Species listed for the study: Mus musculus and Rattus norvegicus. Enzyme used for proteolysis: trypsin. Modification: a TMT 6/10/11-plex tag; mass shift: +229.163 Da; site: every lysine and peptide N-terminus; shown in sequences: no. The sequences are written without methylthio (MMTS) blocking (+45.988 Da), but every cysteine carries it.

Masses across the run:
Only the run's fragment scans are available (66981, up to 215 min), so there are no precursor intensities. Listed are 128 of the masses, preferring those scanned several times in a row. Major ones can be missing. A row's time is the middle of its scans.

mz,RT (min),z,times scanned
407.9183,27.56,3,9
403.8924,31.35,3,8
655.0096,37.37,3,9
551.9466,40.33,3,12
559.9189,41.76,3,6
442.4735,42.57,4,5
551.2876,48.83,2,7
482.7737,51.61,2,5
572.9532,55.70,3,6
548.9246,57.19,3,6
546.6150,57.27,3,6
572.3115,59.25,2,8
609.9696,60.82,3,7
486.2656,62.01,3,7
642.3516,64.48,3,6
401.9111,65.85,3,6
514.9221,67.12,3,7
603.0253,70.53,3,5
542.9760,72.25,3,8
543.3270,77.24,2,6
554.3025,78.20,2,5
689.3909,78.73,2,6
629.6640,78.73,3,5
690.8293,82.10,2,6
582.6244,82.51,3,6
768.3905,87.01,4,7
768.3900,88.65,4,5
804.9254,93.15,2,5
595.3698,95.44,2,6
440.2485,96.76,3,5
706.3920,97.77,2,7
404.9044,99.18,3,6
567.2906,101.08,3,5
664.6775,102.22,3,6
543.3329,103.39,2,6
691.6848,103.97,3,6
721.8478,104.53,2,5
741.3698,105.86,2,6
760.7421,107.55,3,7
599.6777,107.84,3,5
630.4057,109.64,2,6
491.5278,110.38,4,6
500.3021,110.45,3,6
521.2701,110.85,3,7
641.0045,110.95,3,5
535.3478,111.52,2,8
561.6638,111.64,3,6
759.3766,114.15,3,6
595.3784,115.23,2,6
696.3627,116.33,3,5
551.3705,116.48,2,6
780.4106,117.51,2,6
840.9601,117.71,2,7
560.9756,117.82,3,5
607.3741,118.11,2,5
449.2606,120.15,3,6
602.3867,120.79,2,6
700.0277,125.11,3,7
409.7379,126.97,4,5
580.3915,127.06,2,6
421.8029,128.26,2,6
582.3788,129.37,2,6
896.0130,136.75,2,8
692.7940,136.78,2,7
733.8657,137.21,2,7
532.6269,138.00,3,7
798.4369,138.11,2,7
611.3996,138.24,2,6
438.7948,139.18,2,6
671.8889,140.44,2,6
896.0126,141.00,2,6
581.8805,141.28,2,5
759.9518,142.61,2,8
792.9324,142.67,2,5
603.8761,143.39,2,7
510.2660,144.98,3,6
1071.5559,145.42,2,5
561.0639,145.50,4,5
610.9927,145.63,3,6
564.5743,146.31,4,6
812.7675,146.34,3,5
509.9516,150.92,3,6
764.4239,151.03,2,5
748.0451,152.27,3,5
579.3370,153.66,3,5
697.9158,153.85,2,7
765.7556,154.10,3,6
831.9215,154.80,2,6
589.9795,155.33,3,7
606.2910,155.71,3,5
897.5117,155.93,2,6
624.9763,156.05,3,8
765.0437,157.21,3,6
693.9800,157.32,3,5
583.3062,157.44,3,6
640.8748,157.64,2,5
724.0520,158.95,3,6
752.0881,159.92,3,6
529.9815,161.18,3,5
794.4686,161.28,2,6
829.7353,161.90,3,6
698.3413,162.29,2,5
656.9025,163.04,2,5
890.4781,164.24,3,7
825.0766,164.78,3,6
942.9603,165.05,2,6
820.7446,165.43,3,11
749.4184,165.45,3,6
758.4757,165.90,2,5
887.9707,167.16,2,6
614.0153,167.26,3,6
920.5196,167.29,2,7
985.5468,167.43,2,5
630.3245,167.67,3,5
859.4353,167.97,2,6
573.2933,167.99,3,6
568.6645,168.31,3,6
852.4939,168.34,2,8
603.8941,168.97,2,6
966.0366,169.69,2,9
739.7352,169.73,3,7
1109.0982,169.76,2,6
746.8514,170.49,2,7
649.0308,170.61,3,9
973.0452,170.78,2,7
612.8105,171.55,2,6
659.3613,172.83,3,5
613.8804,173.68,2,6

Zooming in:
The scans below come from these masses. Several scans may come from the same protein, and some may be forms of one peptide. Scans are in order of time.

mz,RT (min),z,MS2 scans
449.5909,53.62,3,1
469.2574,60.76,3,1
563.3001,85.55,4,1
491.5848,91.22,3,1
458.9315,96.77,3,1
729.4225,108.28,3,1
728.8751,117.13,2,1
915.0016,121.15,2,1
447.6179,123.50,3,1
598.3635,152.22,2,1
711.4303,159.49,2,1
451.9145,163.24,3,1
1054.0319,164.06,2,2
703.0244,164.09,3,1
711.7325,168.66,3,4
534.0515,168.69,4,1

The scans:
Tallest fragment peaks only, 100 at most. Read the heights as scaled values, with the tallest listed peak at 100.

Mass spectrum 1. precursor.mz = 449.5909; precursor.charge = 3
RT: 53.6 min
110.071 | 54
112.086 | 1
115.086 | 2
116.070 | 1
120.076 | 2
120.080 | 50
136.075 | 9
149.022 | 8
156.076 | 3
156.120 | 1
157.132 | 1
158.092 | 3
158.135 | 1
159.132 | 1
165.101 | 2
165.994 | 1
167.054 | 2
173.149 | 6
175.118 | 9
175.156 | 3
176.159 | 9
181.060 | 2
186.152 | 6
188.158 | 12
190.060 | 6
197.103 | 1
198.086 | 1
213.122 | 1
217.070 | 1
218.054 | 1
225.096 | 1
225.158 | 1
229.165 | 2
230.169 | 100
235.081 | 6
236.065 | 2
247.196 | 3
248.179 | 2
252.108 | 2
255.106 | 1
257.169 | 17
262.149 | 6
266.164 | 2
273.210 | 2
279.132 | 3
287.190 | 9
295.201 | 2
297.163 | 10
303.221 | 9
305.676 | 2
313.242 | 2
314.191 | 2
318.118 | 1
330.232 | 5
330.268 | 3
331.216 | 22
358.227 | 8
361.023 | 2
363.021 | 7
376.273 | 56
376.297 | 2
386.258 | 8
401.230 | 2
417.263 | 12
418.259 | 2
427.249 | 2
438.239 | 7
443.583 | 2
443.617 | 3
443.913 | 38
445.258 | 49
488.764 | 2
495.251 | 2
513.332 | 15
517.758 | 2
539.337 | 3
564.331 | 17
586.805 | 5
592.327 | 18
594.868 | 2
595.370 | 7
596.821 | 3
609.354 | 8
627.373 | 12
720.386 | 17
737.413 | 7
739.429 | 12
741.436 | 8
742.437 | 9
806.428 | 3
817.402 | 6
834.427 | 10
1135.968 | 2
Suggested sequence: TNFQNHK (98%)
Protein: Rho-associated protein kinase 1 (Rock1, Q63644, Rattus norvegicus)
Peak assignments:
  230.169 whole tag
  376.273 y1
  110.071 immonium H
  120.080 immonium F
  445.258 b2
  443.913 p-NH3^3+
  331.216 b1
  592.327 b3
  257.169 y2^2+
  720.386 b4
  564.331 a3
  513.332 y2
  417.263 a2
  627.373 y3
  834.427 b5
  303.221 a1
  817.402 b5-NH3
  806.428 a5
  427.249 b2-H2O
  305.676 y3-NH3^2+
  443.583 p-H2O^3+
  252.108 NH internal
  314.191 y3^2+

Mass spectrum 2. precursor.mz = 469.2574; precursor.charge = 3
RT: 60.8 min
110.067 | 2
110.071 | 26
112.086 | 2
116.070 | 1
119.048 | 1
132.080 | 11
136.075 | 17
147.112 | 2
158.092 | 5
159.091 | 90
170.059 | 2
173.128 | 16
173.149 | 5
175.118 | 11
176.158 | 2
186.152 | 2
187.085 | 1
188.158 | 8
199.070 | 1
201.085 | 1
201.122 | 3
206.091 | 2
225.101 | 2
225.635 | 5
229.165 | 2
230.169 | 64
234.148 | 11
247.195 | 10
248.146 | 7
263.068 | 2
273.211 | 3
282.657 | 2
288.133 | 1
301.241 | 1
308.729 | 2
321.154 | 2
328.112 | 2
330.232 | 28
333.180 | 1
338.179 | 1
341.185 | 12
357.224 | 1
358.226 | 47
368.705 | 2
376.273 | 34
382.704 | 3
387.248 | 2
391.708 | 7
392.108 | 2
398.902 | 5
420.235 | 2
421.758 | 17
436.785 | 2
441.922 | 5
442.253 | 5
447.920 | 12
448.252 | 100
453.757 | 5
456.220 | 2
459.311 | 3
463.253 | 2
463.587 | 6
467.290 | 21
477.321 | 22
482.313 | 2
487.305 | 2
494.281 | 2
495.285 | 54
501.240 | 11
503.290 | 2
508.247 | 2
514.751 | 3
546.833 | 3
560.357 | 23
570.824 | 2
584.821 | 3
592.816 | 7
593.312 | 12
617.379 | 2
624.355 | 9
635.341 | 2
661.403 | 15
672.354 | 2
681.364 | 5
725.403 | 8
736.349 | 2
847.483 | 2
Suggested sequence: QHWTM[+15.9949]TK (99%)
Protein: Transcription intermediary factor 1-beta (Trim28, O08629, Rattus norvegicus)
Peak assignments:
  159.091 immonium W
  230.169 whole tag
  495.285 b2
  358.226 b1
  376.273 y1
  330.232 a1
  110.071 immonium H
  560.357 y3-CH4SO
  477.321 y2
  467.290 a2
  661.403 y4-CH4SO
  341.185 b3^2+
  624.355 y3
  725.403 y4
  248.146 b2^2+
  391.708 b4^2+
  463.587 p-NH3^3+
  681.364 b3
  459.311 y2-H2O
  382.704 b4-H2O^2+
  463.253 p-H2O^3+
  847.483 y5-CH4SO
  456.220 b5-H2O^2+
  288.133 WT internal

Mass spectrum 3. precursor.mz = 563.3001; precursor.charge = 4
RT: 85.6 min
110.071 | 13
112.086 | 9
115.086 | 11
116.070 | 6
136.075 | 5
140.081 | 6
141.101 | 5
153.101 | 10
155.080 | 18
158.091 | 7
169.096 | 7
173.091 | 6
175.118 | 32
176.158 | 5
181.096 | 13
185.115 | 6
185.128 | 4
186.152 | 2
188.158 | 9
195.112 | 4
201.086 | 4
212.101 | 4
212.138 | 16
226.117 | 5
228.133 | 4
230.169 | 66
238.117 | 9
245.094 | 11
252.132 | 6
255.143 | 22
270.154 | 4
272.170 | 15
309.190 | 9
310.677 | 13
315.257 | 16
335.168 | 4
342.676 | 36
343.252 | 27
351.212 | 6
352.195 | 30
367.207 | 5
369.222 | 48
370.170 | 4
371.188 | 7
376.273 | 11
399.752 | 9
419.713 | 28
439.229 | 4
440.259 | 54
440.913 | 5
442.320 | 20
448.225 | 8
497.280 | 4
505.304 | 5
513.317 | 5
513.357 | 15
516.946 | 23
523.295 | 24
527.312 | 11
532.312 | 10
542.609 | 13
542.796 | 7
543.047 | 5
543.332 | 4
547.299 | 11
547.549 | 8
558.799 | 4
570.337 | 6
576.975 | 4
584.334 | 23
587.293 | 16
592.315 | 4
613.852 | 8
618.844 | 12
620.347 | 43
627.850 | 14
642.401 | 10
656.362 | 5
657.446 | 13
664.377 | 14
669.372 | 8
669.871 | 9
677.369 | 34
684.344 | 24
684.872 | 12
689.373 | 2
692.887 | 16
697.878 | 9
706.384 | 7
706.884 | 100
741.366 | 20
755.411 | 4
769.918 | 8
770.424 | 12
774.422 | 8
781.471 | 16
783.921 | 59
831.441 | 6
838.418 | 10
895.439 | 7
Suggested sequence: IVAERPGTNSTGPGPM[+15.9949]APPR (99%)
Protein: Transcription intermediary factor 1-beta (Trim28, O08629, Rattus norvegicus)
Peak assignments:
  706.884 b12^2+
  230.169 whole tag
  783.921 b14^2+
  440.259 y4
  369.222 y3
  620.347 y6-CH4SO
  342.676 y6^2+
  677.369 y7-CH4SO
  175.118 y1
  352.195 y3-NH3
  419.713 y8^2+
  343.252 b1
  523.295 y5-CH4SO
  684.344 y6
  584.334 b9^2+
  255.143 y2-NH3
  442.320 b2
  741.366 y7
  155.080 PG internal
  587.293 y5
  315.257 a1
  781.471 b5-NH3
  272.170 y2
  513.357 b3
  627.850 b10^2+
  310.677 y6-CH4SO^2+
  618.844 b10-H2O^2+
  547.299 p-CH4SO^4+
  527.312 b8^2+
  245.094 PM[+15.9949] internal
  838.418 y8
  642.401 b4
  669.871 b11-H2O^2+ iso1
  697.878 b12-H2O^2+
  399.752 b5^2+
  112.086 immonium R-NH3
  774.422 y8-CH4SO
  448.225 y9^2+
  669.372 b11-H2O^2+
  547.549 p-CH4SO^4+ iso1
  158.091 y1-NH3
  169.096 AP internal
  371.188 y7^2+
  895.439 y9
  173.091 AE-CO internal
  351.212 y3-H2O
  185.115 y3^2+
  252.132 PGP internal
  831.441 y9-CH4SO
  141.101 AP-CO internal
  195.112 PP internal
  212.101 GPG internal
  558.799 p-H2O^4+
  755.411 b13^2+
  370.170 PGTN internal
  201.086 AE internal

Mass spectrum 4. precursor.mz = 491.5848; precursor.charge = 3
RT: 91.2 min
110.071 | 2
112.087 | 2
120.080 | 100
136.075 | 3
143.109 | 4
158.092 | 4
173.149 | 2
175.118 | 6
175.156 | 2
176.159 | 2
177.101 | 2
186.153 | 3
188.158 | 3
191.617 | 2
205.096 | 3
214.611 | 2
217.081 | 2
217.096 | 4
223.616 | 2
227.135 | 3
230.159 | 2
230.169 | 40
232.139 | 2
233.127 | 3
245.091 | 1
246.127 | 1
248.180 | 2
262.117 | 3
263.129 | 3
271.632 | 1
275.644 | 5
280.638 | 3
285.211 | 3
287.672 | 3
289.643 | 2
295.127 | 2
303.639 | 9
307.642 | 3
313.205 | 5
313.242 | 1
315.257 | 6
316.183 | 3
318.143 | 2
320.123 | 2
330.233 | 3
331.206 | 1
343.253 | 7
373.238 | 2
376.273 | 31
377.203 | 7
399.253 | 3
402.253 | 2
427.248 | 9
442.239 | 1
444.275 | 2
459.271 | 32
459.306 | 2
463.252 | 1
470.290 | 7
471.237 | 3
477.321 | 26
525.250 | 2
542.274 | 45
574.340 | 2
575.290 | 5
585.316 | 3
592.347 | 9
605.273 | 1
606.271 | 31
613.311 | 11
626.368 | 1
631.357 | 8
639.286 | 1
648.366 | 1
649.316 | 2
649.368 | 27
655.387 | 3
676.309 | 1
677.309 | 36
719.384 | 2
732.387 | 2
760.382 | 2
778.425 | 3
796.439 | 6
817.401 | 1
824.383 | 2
Suggested sequence: M[+15.9949]NDAFGDTK (99%)
Protein: Transcription intermediary factor 1-beta (Trim28, O08629, Rattus norvegicus)
Peak assignments:
  120.080 immonium F
  542.274 b3-CH4SO
  230.169 whole tag
  677.309 b4
  376.273 y1
  606.271 b3
  649.368 y4
  477.321 y2
  613.311 b4-CH4SO
  592.347 y3
  427.248 b2-CH4SO
  631.357 y4-H2O
  377.203 b1
  796.439 y5
  316.183 y4-H2O^2+
  778.425 y5-H2O
  287.672 y3-H2O^2+
  205.096 FG internal
  177.101 FG-CO internal
  649.316 a4
  574.340 y3-H2O
  217.081 DT internal
  824.383 b5
  230.159 y2-H2O^2+
  760.382 b5-CH4SO
  459.306 y2-H2O
  320.123 FGD internal
  463.252 a2
  817.401 b6-CH4SO

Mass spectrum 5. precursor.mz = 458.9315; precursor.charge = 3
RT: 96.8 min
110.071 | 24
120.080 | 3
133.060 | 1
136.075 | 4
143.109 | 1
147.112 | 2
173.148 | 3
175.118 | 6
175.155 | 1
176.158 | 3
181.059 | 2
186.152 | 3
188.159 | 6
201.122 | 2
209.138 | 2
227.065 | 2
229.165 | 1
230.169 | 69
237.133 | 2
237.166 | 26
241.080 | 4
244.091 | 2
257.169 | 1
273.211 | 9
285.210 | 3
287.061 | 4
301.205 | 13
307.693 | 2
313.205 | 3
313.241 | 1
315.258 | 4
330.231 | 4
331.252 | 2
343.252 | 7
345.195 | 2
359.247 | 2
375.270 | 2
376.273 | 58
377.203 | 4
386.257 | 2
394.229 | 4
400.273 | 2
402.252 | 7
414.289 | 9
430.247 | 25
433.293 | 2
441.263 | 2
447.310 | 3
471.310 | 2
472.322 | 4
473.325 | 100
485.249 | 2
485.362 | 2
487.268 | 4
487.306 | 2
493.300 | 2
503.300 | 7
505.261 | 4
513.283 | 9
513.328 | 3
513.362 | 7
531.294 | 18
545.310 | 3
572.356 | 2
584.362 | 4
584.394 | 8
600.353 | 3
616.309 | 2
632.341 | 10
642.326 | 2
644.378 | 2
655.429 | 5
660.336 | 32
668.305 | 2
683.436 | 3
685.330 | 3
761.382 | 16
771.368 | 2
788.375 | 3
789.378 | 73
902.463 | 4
Suggested sequence: AETEEIPK (99%)
Protein: Rho-associated protein kinase 1 (Rock1, Q63644, Rattus norvegicus)
Peak assignments:
  473.325 y2
  789.378 b5
  230.169 whole tag
  376.273 y1
  660.336 b4
  237.166 y2^2+
  430.247 b2
  531.294 b3
  761.382 a5
  301.205 b1
  632.341 a4
  513.283 b3-H2O
  273.211 a1
  402.252 a2
  503.300 a3
  902.463 b6
  642.326 b4-H2O
  771.368 b5-H2O
  359.247 y1-NH3

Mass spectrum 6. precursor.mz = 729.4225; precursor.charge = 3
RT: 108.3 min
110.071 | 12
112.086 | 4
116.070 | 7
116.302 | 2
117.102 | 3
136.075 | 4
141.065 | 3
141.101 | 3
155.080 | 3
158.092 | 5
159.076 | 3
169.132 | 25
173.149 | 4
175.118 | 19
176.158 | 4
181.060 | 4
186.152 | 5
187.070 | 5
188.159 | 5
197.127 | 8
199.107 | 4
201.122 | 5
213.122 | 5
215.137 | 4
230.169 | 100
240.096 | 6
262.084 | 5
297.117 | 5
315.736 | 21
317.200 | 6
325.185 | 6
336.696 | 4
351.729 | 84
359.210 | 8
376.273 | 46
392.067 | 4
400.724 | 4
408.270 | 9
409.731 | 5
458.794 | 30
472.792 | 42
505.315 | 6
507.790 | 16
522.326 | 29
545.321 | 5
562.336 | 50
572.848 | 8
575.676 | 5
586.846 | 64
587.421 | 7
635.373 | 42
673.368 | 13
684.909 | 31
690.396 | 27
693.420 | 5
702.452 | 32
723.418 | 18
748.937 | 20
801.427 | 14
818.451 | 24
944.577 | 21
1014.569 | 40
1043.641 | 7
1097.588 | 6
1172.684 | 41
Suggested sequence: KDIEVEPVQQGEK (99%)
Protein: Rho-associated protein kinase 1 (Rock1, Q63644, Rattus norvegicus)
Peak assignments:
  230.169 whole tag
  351.729 b2^2+
  586.846 b6^2+
  562.336 y3
  376.273 y1
  635.373 b7^2+
  472.792 b4^2+
  1172.684 b6
  1014.569 y7
  702.452 b2
  684.909 b8^2+
  522.326 b5^2+
  690.396 y4
  169.132 PV-CO internal
  818.451 y5
  944.577 b4
  748.937 b9^2+
  723.418 p-H2O^3+
  507.790 y7^2+
  801.427 y5-NH3
  673.368 y4-NH3
  408.270 b3^2+
  197.127 PV internal
  587.421 b1
  1043.641 b5
  505.315 y2
  325.185 PVQ internal
  187.070 GE internal
  409.731 y5^2+
  400.724 y5-H2O^2+
  336.696 y4-H2O^2+
  159.076 GE-CO internal

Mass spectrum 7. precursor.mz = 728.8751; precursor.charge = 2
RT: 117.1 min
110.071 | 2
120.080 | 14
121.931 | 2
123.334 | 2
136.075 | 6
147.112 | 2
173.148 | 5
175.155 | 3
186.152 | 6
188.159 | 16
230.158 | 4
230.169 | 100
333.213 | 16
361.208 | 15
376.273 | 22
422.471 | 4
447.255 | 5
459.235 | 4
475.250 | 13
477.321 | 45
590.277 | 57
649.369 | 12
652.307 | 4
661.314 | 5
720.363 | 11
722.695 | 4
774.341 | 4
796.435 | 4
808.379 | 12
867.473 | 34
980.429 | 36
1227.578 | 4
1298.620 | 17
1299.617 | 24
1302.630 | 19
Compared with scan 4, this peptide measures about 16.00 Da lighter. The peaks in common include that scan's y1, y2, y4 and y5. Moved by the same mass: scan 4's b1 to 361.208, b3 to 590.277, b4 to 661.314, b5 to 808.379.
Suggested sequence: MNDAFGDTK (99%)
Protein: Transcription intermediary factor 1-beta (Trim28, O08629, Rattus norvegicus)
Peak assignments:
  230.169 whole tag
  590.277 b3
  477.321 y2
  980.429 b7
  867.473 y6
  376.273 y1
  333.213 a1
  361.208 b1
  120.080 immonium F
  475.250 b2
  808.379 b5
  649.369 y4
  720.363 p-NH3^2+
  447.255 a2
  661.314 b4
  796.435 y5

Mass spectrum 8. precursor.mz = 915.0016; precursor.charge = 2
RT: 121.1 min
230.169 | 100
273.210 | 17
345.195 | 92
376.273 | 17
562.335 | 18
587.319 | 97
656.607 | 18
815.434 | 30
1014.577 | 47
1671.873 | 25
Against scan 6, the neutral mass is about 357.26 Da lighter. Shared peaks include scan 6's y1, y3 and y7. Shifted by that mass: that scan's b2 to 345.195 (b1 here), b4 to 587.319 (b3 here), b6 to 815.434 (b5 here).
Suggested sequence: DIEVEPVQQGEK (90%)
Protein: Rho-associated protein kinase 1 (Rock1, Q63644, Rattus norvegicus)
Peak assignments:
  230.169 whole tag
  587.319 b3
  345.195 b1
  1014.577 y7
  815.434 b5
  562.335 y3
  376.273 y1

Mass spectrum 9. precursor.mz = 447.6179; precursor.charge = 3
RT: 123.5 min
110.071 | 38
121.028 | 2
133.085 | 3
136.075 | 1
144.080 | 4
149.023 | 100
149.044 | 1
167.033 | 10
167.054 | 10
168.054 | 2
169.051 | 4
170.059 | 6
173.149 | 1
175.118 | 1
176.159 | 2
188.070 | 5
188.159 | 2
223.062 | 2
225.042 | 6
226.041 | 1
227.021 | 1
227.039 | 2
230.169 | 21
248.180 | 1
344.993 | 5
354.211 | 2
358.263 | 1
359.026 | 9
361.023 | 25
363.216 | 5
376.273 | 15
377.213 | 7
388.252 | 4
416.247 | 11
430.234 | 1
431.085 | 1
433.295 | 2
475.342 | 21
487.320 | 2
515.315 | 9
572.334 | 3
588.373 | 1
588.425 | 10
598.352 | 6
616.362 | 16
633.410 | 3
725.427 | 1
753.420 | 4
Suggested sequence: WVTHLVK (99%)
Protein: Rho-associated protein kinase 1 (Rock1, Q63644, Rattus norvegicus)
Peak assignments:
  110.071 immonium H
  230.169 whole tag
  475.342 y2
  616.362 b3
  376.273 y1
  416.247 b1
  588.425 y3
  515.315 b2
  377.213 b4^2+
  598.352 b3-H2O
  388.252 a1
  753.420 b4
  487.320 a2
  358.263 y1-H2O
  725.427 a4
  588.373 a3

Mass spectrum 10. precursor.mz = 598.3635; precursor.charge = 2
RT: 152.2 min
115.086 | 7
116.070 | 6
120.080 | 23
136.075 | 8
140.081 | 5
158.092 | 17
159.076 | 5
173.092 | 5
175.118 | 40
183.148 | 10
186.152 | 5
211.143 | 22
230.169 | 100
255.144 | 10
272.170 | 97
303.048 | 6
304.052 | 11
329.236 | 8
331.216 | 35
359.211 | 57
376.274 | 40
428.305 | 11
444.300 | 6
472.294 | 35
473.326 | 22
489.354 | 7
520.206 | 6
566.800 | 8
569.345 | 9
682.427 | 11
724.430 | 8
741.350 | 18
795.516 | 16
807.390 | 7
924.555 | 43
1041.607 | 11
Suggested sequence: EIPLLEPR (99%)
Protein: Poly(A) RNA polymerase GLD2 (Tent2, Q5U315, Rattus norvegicus)
Peak assignments:
  230.169 whole tag
  272.170 y2
  359.211 b1
  924.555 b6
  175.118 y1
  472.294 b2
  331.216 a1
  211.143 IP internal
  158.092 y1-NH3
  795.516 b5
  682.427 b4
  183.148 IP-CO internal
  255.144 y2-NH3
  569.345 b3
  724.430 y6
  444.300 a2

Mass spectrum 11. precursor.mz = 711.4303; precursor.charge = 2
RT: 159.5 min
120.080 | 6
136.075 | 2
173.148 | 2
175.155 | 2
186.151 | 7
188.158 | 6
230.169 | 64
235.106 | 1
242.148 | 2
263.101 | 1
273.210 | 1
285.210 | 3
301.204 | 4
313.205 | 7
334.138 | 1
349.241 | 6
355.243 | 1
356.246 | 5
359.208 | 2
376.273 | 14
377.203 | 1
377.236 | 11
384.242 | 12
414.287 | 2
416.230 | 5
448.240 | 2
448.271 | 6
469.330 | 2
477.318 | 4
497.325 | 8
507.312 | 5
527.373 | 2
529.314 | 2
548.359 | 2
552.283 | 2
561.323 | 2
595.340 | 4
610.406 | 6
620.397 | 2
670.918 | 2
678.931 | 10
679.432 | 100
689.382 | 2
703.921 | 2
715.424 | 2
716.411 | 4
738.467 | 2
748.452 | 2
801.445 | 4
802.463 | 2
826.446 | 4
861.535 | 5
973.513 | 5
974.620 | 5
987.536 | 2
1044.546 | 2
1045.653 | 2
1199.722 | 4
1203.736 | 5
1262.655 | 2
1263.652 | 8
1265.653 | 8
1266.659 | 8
Suggested sequence: M[+15.9949]AILQIMK (90%)
Protein: Transcription intermediary factor 1-beta (Trim28, O08629, Rattus norvegicus)
Peak assignments:
  679.432 p-CH4SO^2+
  230.169 whole tag
  376.273 y1
  384.242 b2-CH4SO
  497.325 b3-CH4SO
  610.406 b4-CH4SO
  861.535 y5
  507.312 y2
  974.620 y6
  802.463 b5
  748.452 y4
  561.323 b3
  1045.653 y7
  738.467 b5-CH4SO
  448.240 b2
  620.397 y3
  377.203 b1
Probable second peptide in the scan: FAFDYATK (2+), giving b2 448.271, y2 477.318, y3 548.359, b3 595.340, y5 826.446, y6 973.513, y7 1044.546

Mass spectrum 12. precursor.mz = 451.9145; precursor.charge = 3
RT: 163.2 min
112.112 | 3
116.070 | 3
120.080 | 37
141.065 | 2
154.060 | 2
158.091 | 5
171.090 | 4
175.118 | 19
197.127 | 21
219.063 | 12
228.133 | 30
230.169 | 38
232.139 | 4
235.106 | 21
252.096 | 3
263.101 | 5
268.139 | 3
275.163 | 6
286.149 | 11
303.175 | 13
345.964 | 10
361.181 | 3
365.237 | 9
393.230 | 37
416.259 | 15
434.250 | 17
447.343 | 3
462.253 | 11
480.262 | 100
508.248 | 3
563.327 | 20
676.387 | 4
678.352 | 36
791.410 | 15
Suggested sequence: YSPVDFLQR (99%)
Protein: Elongation factor-like GTPase 1 (Efl1, Q8C0D5, Mus musculus)
Peak assignments:
  480.262 b2
  230.169 whole tag
  120.080 immonium F
  393.230 b1
  678.352 y5
  235.106 DF-CO internal
  197.127 PV internal
  563.327 y4
  175.118 y1
  416.259 y3
  791.410 b5
  303.175 y2
  286.149 y2-NH3
  462.253 b2-H2O
  365.237 a1
  158.091 y1-NH3
  263.101 DF internal
  676.387 b4

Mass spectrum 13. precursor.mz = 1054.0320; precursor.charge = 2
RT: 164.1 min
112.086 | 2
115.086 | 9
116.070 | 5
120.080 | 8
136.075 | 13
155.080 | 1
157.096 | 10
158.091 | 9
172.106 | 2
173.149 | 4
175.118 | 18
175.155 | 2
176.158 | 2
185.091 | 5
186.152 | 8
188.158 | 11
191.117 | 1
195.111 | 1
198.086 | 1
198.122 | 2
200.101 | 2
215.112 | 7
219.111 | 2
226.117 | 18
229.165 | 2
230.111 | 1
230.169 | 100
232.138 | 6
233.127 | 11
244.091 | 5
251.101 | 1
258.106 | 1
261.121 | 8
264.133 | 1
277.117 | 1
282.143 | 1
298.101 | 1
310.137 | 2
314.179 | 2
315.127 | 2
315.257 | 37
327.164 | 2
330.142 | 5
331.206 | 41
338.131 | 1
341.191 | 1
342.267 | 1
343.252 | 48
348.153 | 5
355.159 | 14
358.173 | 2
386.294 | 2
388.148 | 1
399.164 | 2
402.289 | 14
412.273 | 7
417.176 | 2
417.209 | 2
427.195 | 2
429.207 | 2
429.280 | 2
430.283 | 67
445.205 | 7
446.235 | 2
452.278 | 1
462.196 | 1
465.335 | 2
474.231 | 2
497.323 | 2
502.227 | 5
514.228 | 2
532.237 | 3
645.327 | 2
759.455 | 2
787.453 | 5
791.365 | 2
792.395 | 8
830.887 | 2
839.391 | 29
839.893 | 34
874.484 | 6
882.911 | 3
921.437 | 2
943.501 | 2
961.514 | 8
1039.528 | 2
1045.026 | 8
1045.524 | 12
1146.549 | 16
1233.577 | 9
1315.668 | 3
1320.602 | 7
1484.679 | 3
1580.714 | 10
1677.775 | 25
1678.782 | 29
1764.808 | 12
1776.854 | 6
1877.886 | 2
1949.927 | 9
Suggested sequence: LSPPYSSPQEFAQDVGR (99%)
Protein: Transcription intermediary factor 1-beta (Trim28, O08629, Rattus norvegicus)
Peak assignments:
  230.169 whole tag
  430.283 b2
  343.252 b1
  331.206 y3
  315.257 a1
  839.893 y15^2+ iso1
  839.391 y15^2+
  1678.782 y15 iso1
  1677.775 y15
  175.118 y1
  226.117 PQ internal
  1146.549 y10
  402.289 a2
  355.159 PQE internal
  136.075 immonium Y
  1045.524 p-NH3^2+
  1764.808 y16
  233.127 PY-CO internal
  157.096 VG internal
  1580.714 y14
  158.091 y1-NH3
  1233.577 y11
  961.514 b7
  261.121 PY internal
  120.080 immonium F
  1045.026 p-H2O^2+
  792.395 y7
  215.112 y2-NH3
  1320.602 y12
  445.205 SPPY internal
  412.273 b2-H2O
  1776.854 b14
  874.484 b6
  232.138 y2
  787.453 b5
  502.227 PQEF internal
  185.091 SP internal
  330.142 PYS-H2O internal
  244.091 QD internal
  348.153 PYS internal
  1315.668 b10
  882.911 y16^2+
  532.237 PPYSS internal
  645.327 y6
  315.127 AQD internal
  200.101 AQ internal
  921.437 y8
  314.179 y3-NH3
  446.235 y4
  198.122 PQ-CO internal
  358.173 PPY internal
  943.501 b7-H2O
  759.455 a5
  219.111 FA internal
  112.086 immonium R-NH3
  172.106 AQ-CO internal
  429.207 y4-NH3
  462.196 FAQD internal
  277.117 EF internal
  251.101 YS internal
  264.133 SPP-H2O internal
  195.111 PP internal
  338.131 YSS internal
  282.143 SPP internal
  230.111 QE-CO internal
  258.106 QE internal
  191.117 FA-CO internal

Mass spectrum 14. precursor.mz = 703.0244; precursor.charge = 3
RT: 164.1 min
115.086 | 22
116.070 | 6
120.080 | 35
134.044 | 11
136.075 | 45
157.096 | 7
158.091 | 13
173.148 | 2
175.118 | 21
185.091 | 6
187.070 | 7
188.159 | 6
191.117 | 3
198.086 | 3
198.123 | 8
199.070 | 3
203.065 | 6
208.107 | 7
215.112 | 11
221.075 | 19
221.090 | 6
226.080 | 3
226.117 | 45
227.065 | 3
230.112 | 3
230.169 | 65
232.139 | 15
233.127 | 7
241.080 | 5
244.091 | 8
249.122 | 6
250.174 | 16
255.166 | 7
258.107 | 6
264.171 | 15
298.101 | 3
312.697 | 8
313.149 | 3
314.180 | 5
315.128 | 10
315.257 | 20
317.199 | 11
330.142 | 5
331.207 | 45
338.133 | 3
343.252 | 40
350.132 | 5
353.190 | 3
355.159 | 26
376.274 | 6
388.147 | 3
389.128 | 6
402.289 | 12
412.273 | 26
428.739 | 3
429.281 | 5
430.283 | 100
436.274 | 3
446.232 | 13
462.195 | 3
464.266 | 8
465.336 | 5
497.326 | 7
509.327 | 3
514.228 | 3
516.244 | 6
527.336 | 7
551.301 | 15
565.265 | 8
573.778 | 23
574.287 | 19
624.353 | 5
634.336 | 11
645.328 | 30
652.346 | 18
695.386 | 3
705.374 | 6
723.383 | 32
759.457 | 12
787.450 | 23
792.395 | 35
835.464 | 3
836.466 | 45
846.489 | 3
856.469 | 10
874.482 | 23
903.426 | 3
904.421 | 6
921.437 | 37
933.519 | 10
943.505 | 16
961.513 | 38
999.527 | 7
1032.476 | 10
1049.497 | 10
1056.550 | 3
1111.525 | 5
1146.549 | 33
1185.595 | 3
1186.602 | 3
The same neutral mass as scan 13, in a different charge state and at about the same time. The peaks in common include that scan's y1, y2, y3, y4, y6, y7, y8 and y10.
Suggested sequence: LSPPYSSPQEFAQDVGR (99%)
Protein: Transcription intermediary factor 1-beta (Trim28, O08629, Rattus norvegicus)
Peak assignments:
  430.283 b2
  230.169 whole tag
  136.075 immonium Y
  226.117 PQ internal
  331.207 y3
  343.252 b1
  961.513 b7
  921.437 y8
  120.080 immonium F
  792.395 y7
  1146.549 y10
  645.328 y6
  412.273 b2-H2O
  355.159 PQE internal
  573.778 y10^2+
  874.482 b6
  787.450 b5
  175.118 y1
  315.257 a1
  574.287 y5
  943.505 b7-H2O
  232.139 y2
  158.091 y1-NH3
  446.232 y4
  759.457 a5
  402.289 a2
  215.112 y2-NH3
  1049.497 y9
  933.519 a7
  315.128 AQD internal
  1032.476 y9-NH3
  856.469 b6-H2O
  198.123 PQ-CO internal
  565.265 y10-NH3^2+
  244.091 QD internal
  527.336 b3
  157.096 VG internal
  185.091 SP internal
  258.107 QE internal
  516.244 y9-H2O^2+
  314.180 y3-NH3
  338.133 YSS internal
  509.327 b3-H2O
  903.426 y8-H2O
  846.489 a6
  462.195 FAQD internal
  313.149 SPQ internal
  230.112 QE-CO internal

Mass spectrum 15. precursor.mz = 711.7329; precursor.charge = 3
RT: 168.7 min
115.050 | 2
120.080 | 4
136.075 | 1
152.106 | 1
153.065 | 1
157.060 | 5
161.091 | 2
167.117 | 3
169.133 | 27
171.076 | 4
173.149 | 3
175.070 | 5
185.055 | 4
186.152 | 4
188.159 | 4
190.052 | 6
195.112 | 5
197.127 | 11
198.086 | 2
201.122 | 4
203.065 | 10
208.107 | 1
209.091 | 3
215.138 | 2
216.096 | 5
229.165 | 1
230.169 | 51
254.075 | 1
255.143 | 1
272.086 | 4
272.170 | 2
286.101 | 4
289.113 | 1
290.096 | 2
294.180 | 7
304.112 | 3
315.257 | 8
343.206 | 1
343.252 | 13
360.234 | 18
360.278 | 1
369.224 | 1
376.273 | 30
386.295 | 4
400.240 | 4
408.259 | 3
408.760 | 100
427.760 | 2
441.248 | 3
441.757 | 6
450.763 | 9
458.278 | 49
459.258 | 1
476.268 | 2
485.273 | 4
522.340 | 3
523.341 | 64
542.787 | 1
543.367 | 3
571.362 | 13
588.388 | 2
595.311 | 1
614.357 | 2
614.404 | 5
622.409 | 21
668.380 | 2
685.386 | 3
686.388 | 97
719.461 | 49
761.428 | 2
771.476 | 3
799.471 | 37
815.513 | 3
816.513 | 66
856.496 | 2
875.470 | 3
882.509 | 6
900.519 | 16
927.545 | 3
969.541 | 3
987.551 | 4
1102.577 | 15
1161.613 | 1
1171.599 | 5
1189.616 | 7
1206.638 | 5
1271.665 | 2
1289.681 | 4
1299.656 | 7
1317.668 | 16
Suggested sequence: LDLDLTSDSQPPVFK (99%)
Protein: Transcription intermediary factor 1-beta (Trim28, O08629, Rattus norvegicus)
Peak assignments:
  408.760 y5^2+
  686.388 b4
  816.513 y5
  523.341 y2
  230.169 whole tag
  458.278 b2
  719.461 y4
  799.471 b5
  376.273 y1
  169.133 PV-CO internal
  622.409 y3
  360.234 y4^2+
  900.519 b6
  1317.668 b10
  1102.577 b8
  571.362 b3
  343.252 b1
  197.127 PV internal
  203.065 SD internal
  315.257 a1
  1189.616 b9
  1299.656 b10-H2O
  294.180 PPV internal
  882.509 b6-H2O
  1171.599 b9-H2O
  195.112 PP internal
  216.096 SQ internal
  175.070 SD-CO internal
  286.101 TSD-H2O internal
  120.080 immonium F
  272.086 SDS-H2O internal
  987.551 b7
  185.055 SD-H2O internal
  927.545 y6-NH3
  771.476 a5
  167.117 PP-CO internal
  441.248 PPVF internal
  543.367 a3
  969.541 b7-H2O
  304.112 TSD internal
  290.096 SDS internal
  215.138 LT internal
  668.380 b4-H2O
  198.086 SQ-H2O internal
  1161.613 a9

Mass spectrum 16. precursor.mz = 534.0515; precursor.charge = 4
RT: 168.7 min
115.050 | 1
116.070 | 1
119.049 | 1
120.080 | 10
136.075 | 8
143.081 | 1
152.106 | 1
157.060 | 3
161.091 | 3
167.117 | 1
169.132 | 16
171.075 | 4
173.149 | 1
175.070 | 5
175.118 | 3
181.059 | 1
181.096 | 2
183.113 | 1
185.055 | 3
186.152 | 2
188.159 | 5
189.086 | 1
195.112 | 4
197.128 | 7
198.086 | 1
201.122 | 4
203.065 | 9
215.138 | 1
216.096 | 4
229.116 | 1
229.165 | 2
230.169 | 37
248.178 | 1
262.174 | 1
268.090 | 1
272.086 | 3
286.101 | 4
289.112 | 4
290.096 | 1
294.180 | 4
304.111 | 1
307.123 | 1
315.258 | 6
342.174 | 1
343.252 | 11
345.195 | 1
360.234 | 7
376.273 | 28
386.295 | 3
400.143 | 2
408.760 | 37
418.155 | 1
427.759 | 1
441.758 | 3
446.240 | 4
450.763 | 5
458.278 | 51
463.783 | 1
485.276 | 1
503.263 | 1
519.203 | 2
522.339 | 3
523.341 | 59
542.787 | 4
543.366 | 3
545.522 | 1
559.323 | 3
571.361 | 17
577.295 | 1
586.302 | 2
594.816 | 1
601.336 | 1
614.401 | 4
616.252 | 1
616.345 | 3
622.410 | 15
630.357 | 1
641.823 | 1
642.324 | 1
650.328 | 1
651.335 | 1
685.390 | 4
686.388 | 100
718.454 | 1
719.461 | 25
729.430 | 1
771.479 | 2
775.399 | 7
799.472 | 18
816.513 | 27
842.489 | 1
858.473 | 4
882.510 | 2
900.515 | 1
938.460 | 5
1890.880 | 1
Same neutral mass as scan 15, in a different charge state and at about the same time. The peaks in common include scan 15's b6, y1, y2, y3, y4, y4^2+, y5 and y5^2+.
Suggested sequence: LDLDLTSDSQPPVFK (99%)
Protein: Transcription intermediary factor 1-beta (Trim28, O08629, Rattus norvegicus)
Peak assignments:
  686.388 b4
  523.341 y2
  458.278 b2
  230.169 whole tag
  408.760 y5^2+
  376.273 y1
  816.513 y5
  719.461 y4
  799.472 b5
  571.361 b3
  169.132 PV-CO internal
  622.410 y3
  343.252 b1
  120.080 immonium F
  203.065 SD internal
  197.128 PV internal
  360.234 y4^2+
  315.258 a1
  175.070 SD-CO internal
  201.122 DL-CO internal
  216.096 SQ internal
  195.112 PP internal
  171.075 TS-H2O internal
  286.101 TSD-H2O internal
  294.180 PPV internal
  272.086 SDS-H2O internal
  185.055 SD-H2O internal
  161.091 TS-CO internal
  543.366 a3
  771.479 a5
  882.510 b6-H2O
  290.096 SDS internal
  262.174 y2^2+
  304.111 TSD internal
  229.116 DL internal
  418.155 SDSQ internal
  900.515 b6
  189.086 TS internal
  167.117 PP-CO internal
  198.086 SQ-H2O internal
  215.138 LT internal

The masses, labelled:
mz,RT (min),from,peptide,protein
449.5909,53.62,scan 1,TNFQNHK,Rock1
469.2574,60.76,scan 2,QHWTM[+15.9949]TK,Trim28
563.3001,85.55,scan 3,IVAERPGTNSTGPGPM[+15.9949]APPR,Trim28
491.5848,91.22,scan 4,M[+15.9949]NDAFGDTK,Trim28
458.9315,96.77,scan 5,AETEEIPK,Rock1
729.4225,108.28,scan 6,KDIEVEPVQQGEK,Rock1
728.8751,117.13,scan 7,MNDAFGDTK,Trim28
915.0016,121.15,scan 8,DIEVEPVQQGEK,Rock1
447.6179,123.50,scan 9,WVTHLVK,Rock1
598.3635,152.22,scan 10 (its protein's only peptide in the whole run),EIPLLEPR,Tent2 (rests on one peptide)
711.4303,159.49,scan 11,M[+15.9949]AILQIMK,Trim28
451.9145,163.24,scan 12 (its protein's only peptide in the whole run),YSPVDFLQR,Efl1 (rests on one peptide)
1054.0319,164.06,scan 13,LSPPYSSPQEFAQDVGR,Trim28
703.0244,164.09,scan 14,LSPPYSSPQEFAQDVGR,Trim28
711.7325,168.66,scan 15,LDLDLTSDSQPPVFK,Trim28
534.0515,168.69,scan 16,LDLDLTSDSQPPVFK,Trim28

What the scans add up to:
- Scans 1, 5, 6, 8 and 9: 5 peptides of Rho-associated protein kinase 1 (Rock1, Q63644, Rattus norvegicus). These scans cover residues 1202-1209, 1223-1242 and 1323-1329 of its 1369 residues.
- Scans 2, 3, 4, 7, 11, 13, 14, 15 and 16: 6 peptides of Transcription intermediary factor 1-beta (Trim28, O08629, Rattus norvegicus). These scans cover residues 299-306, 333-339, 410-429, 494-508, 752-768 and 797-805 of its 835 residues.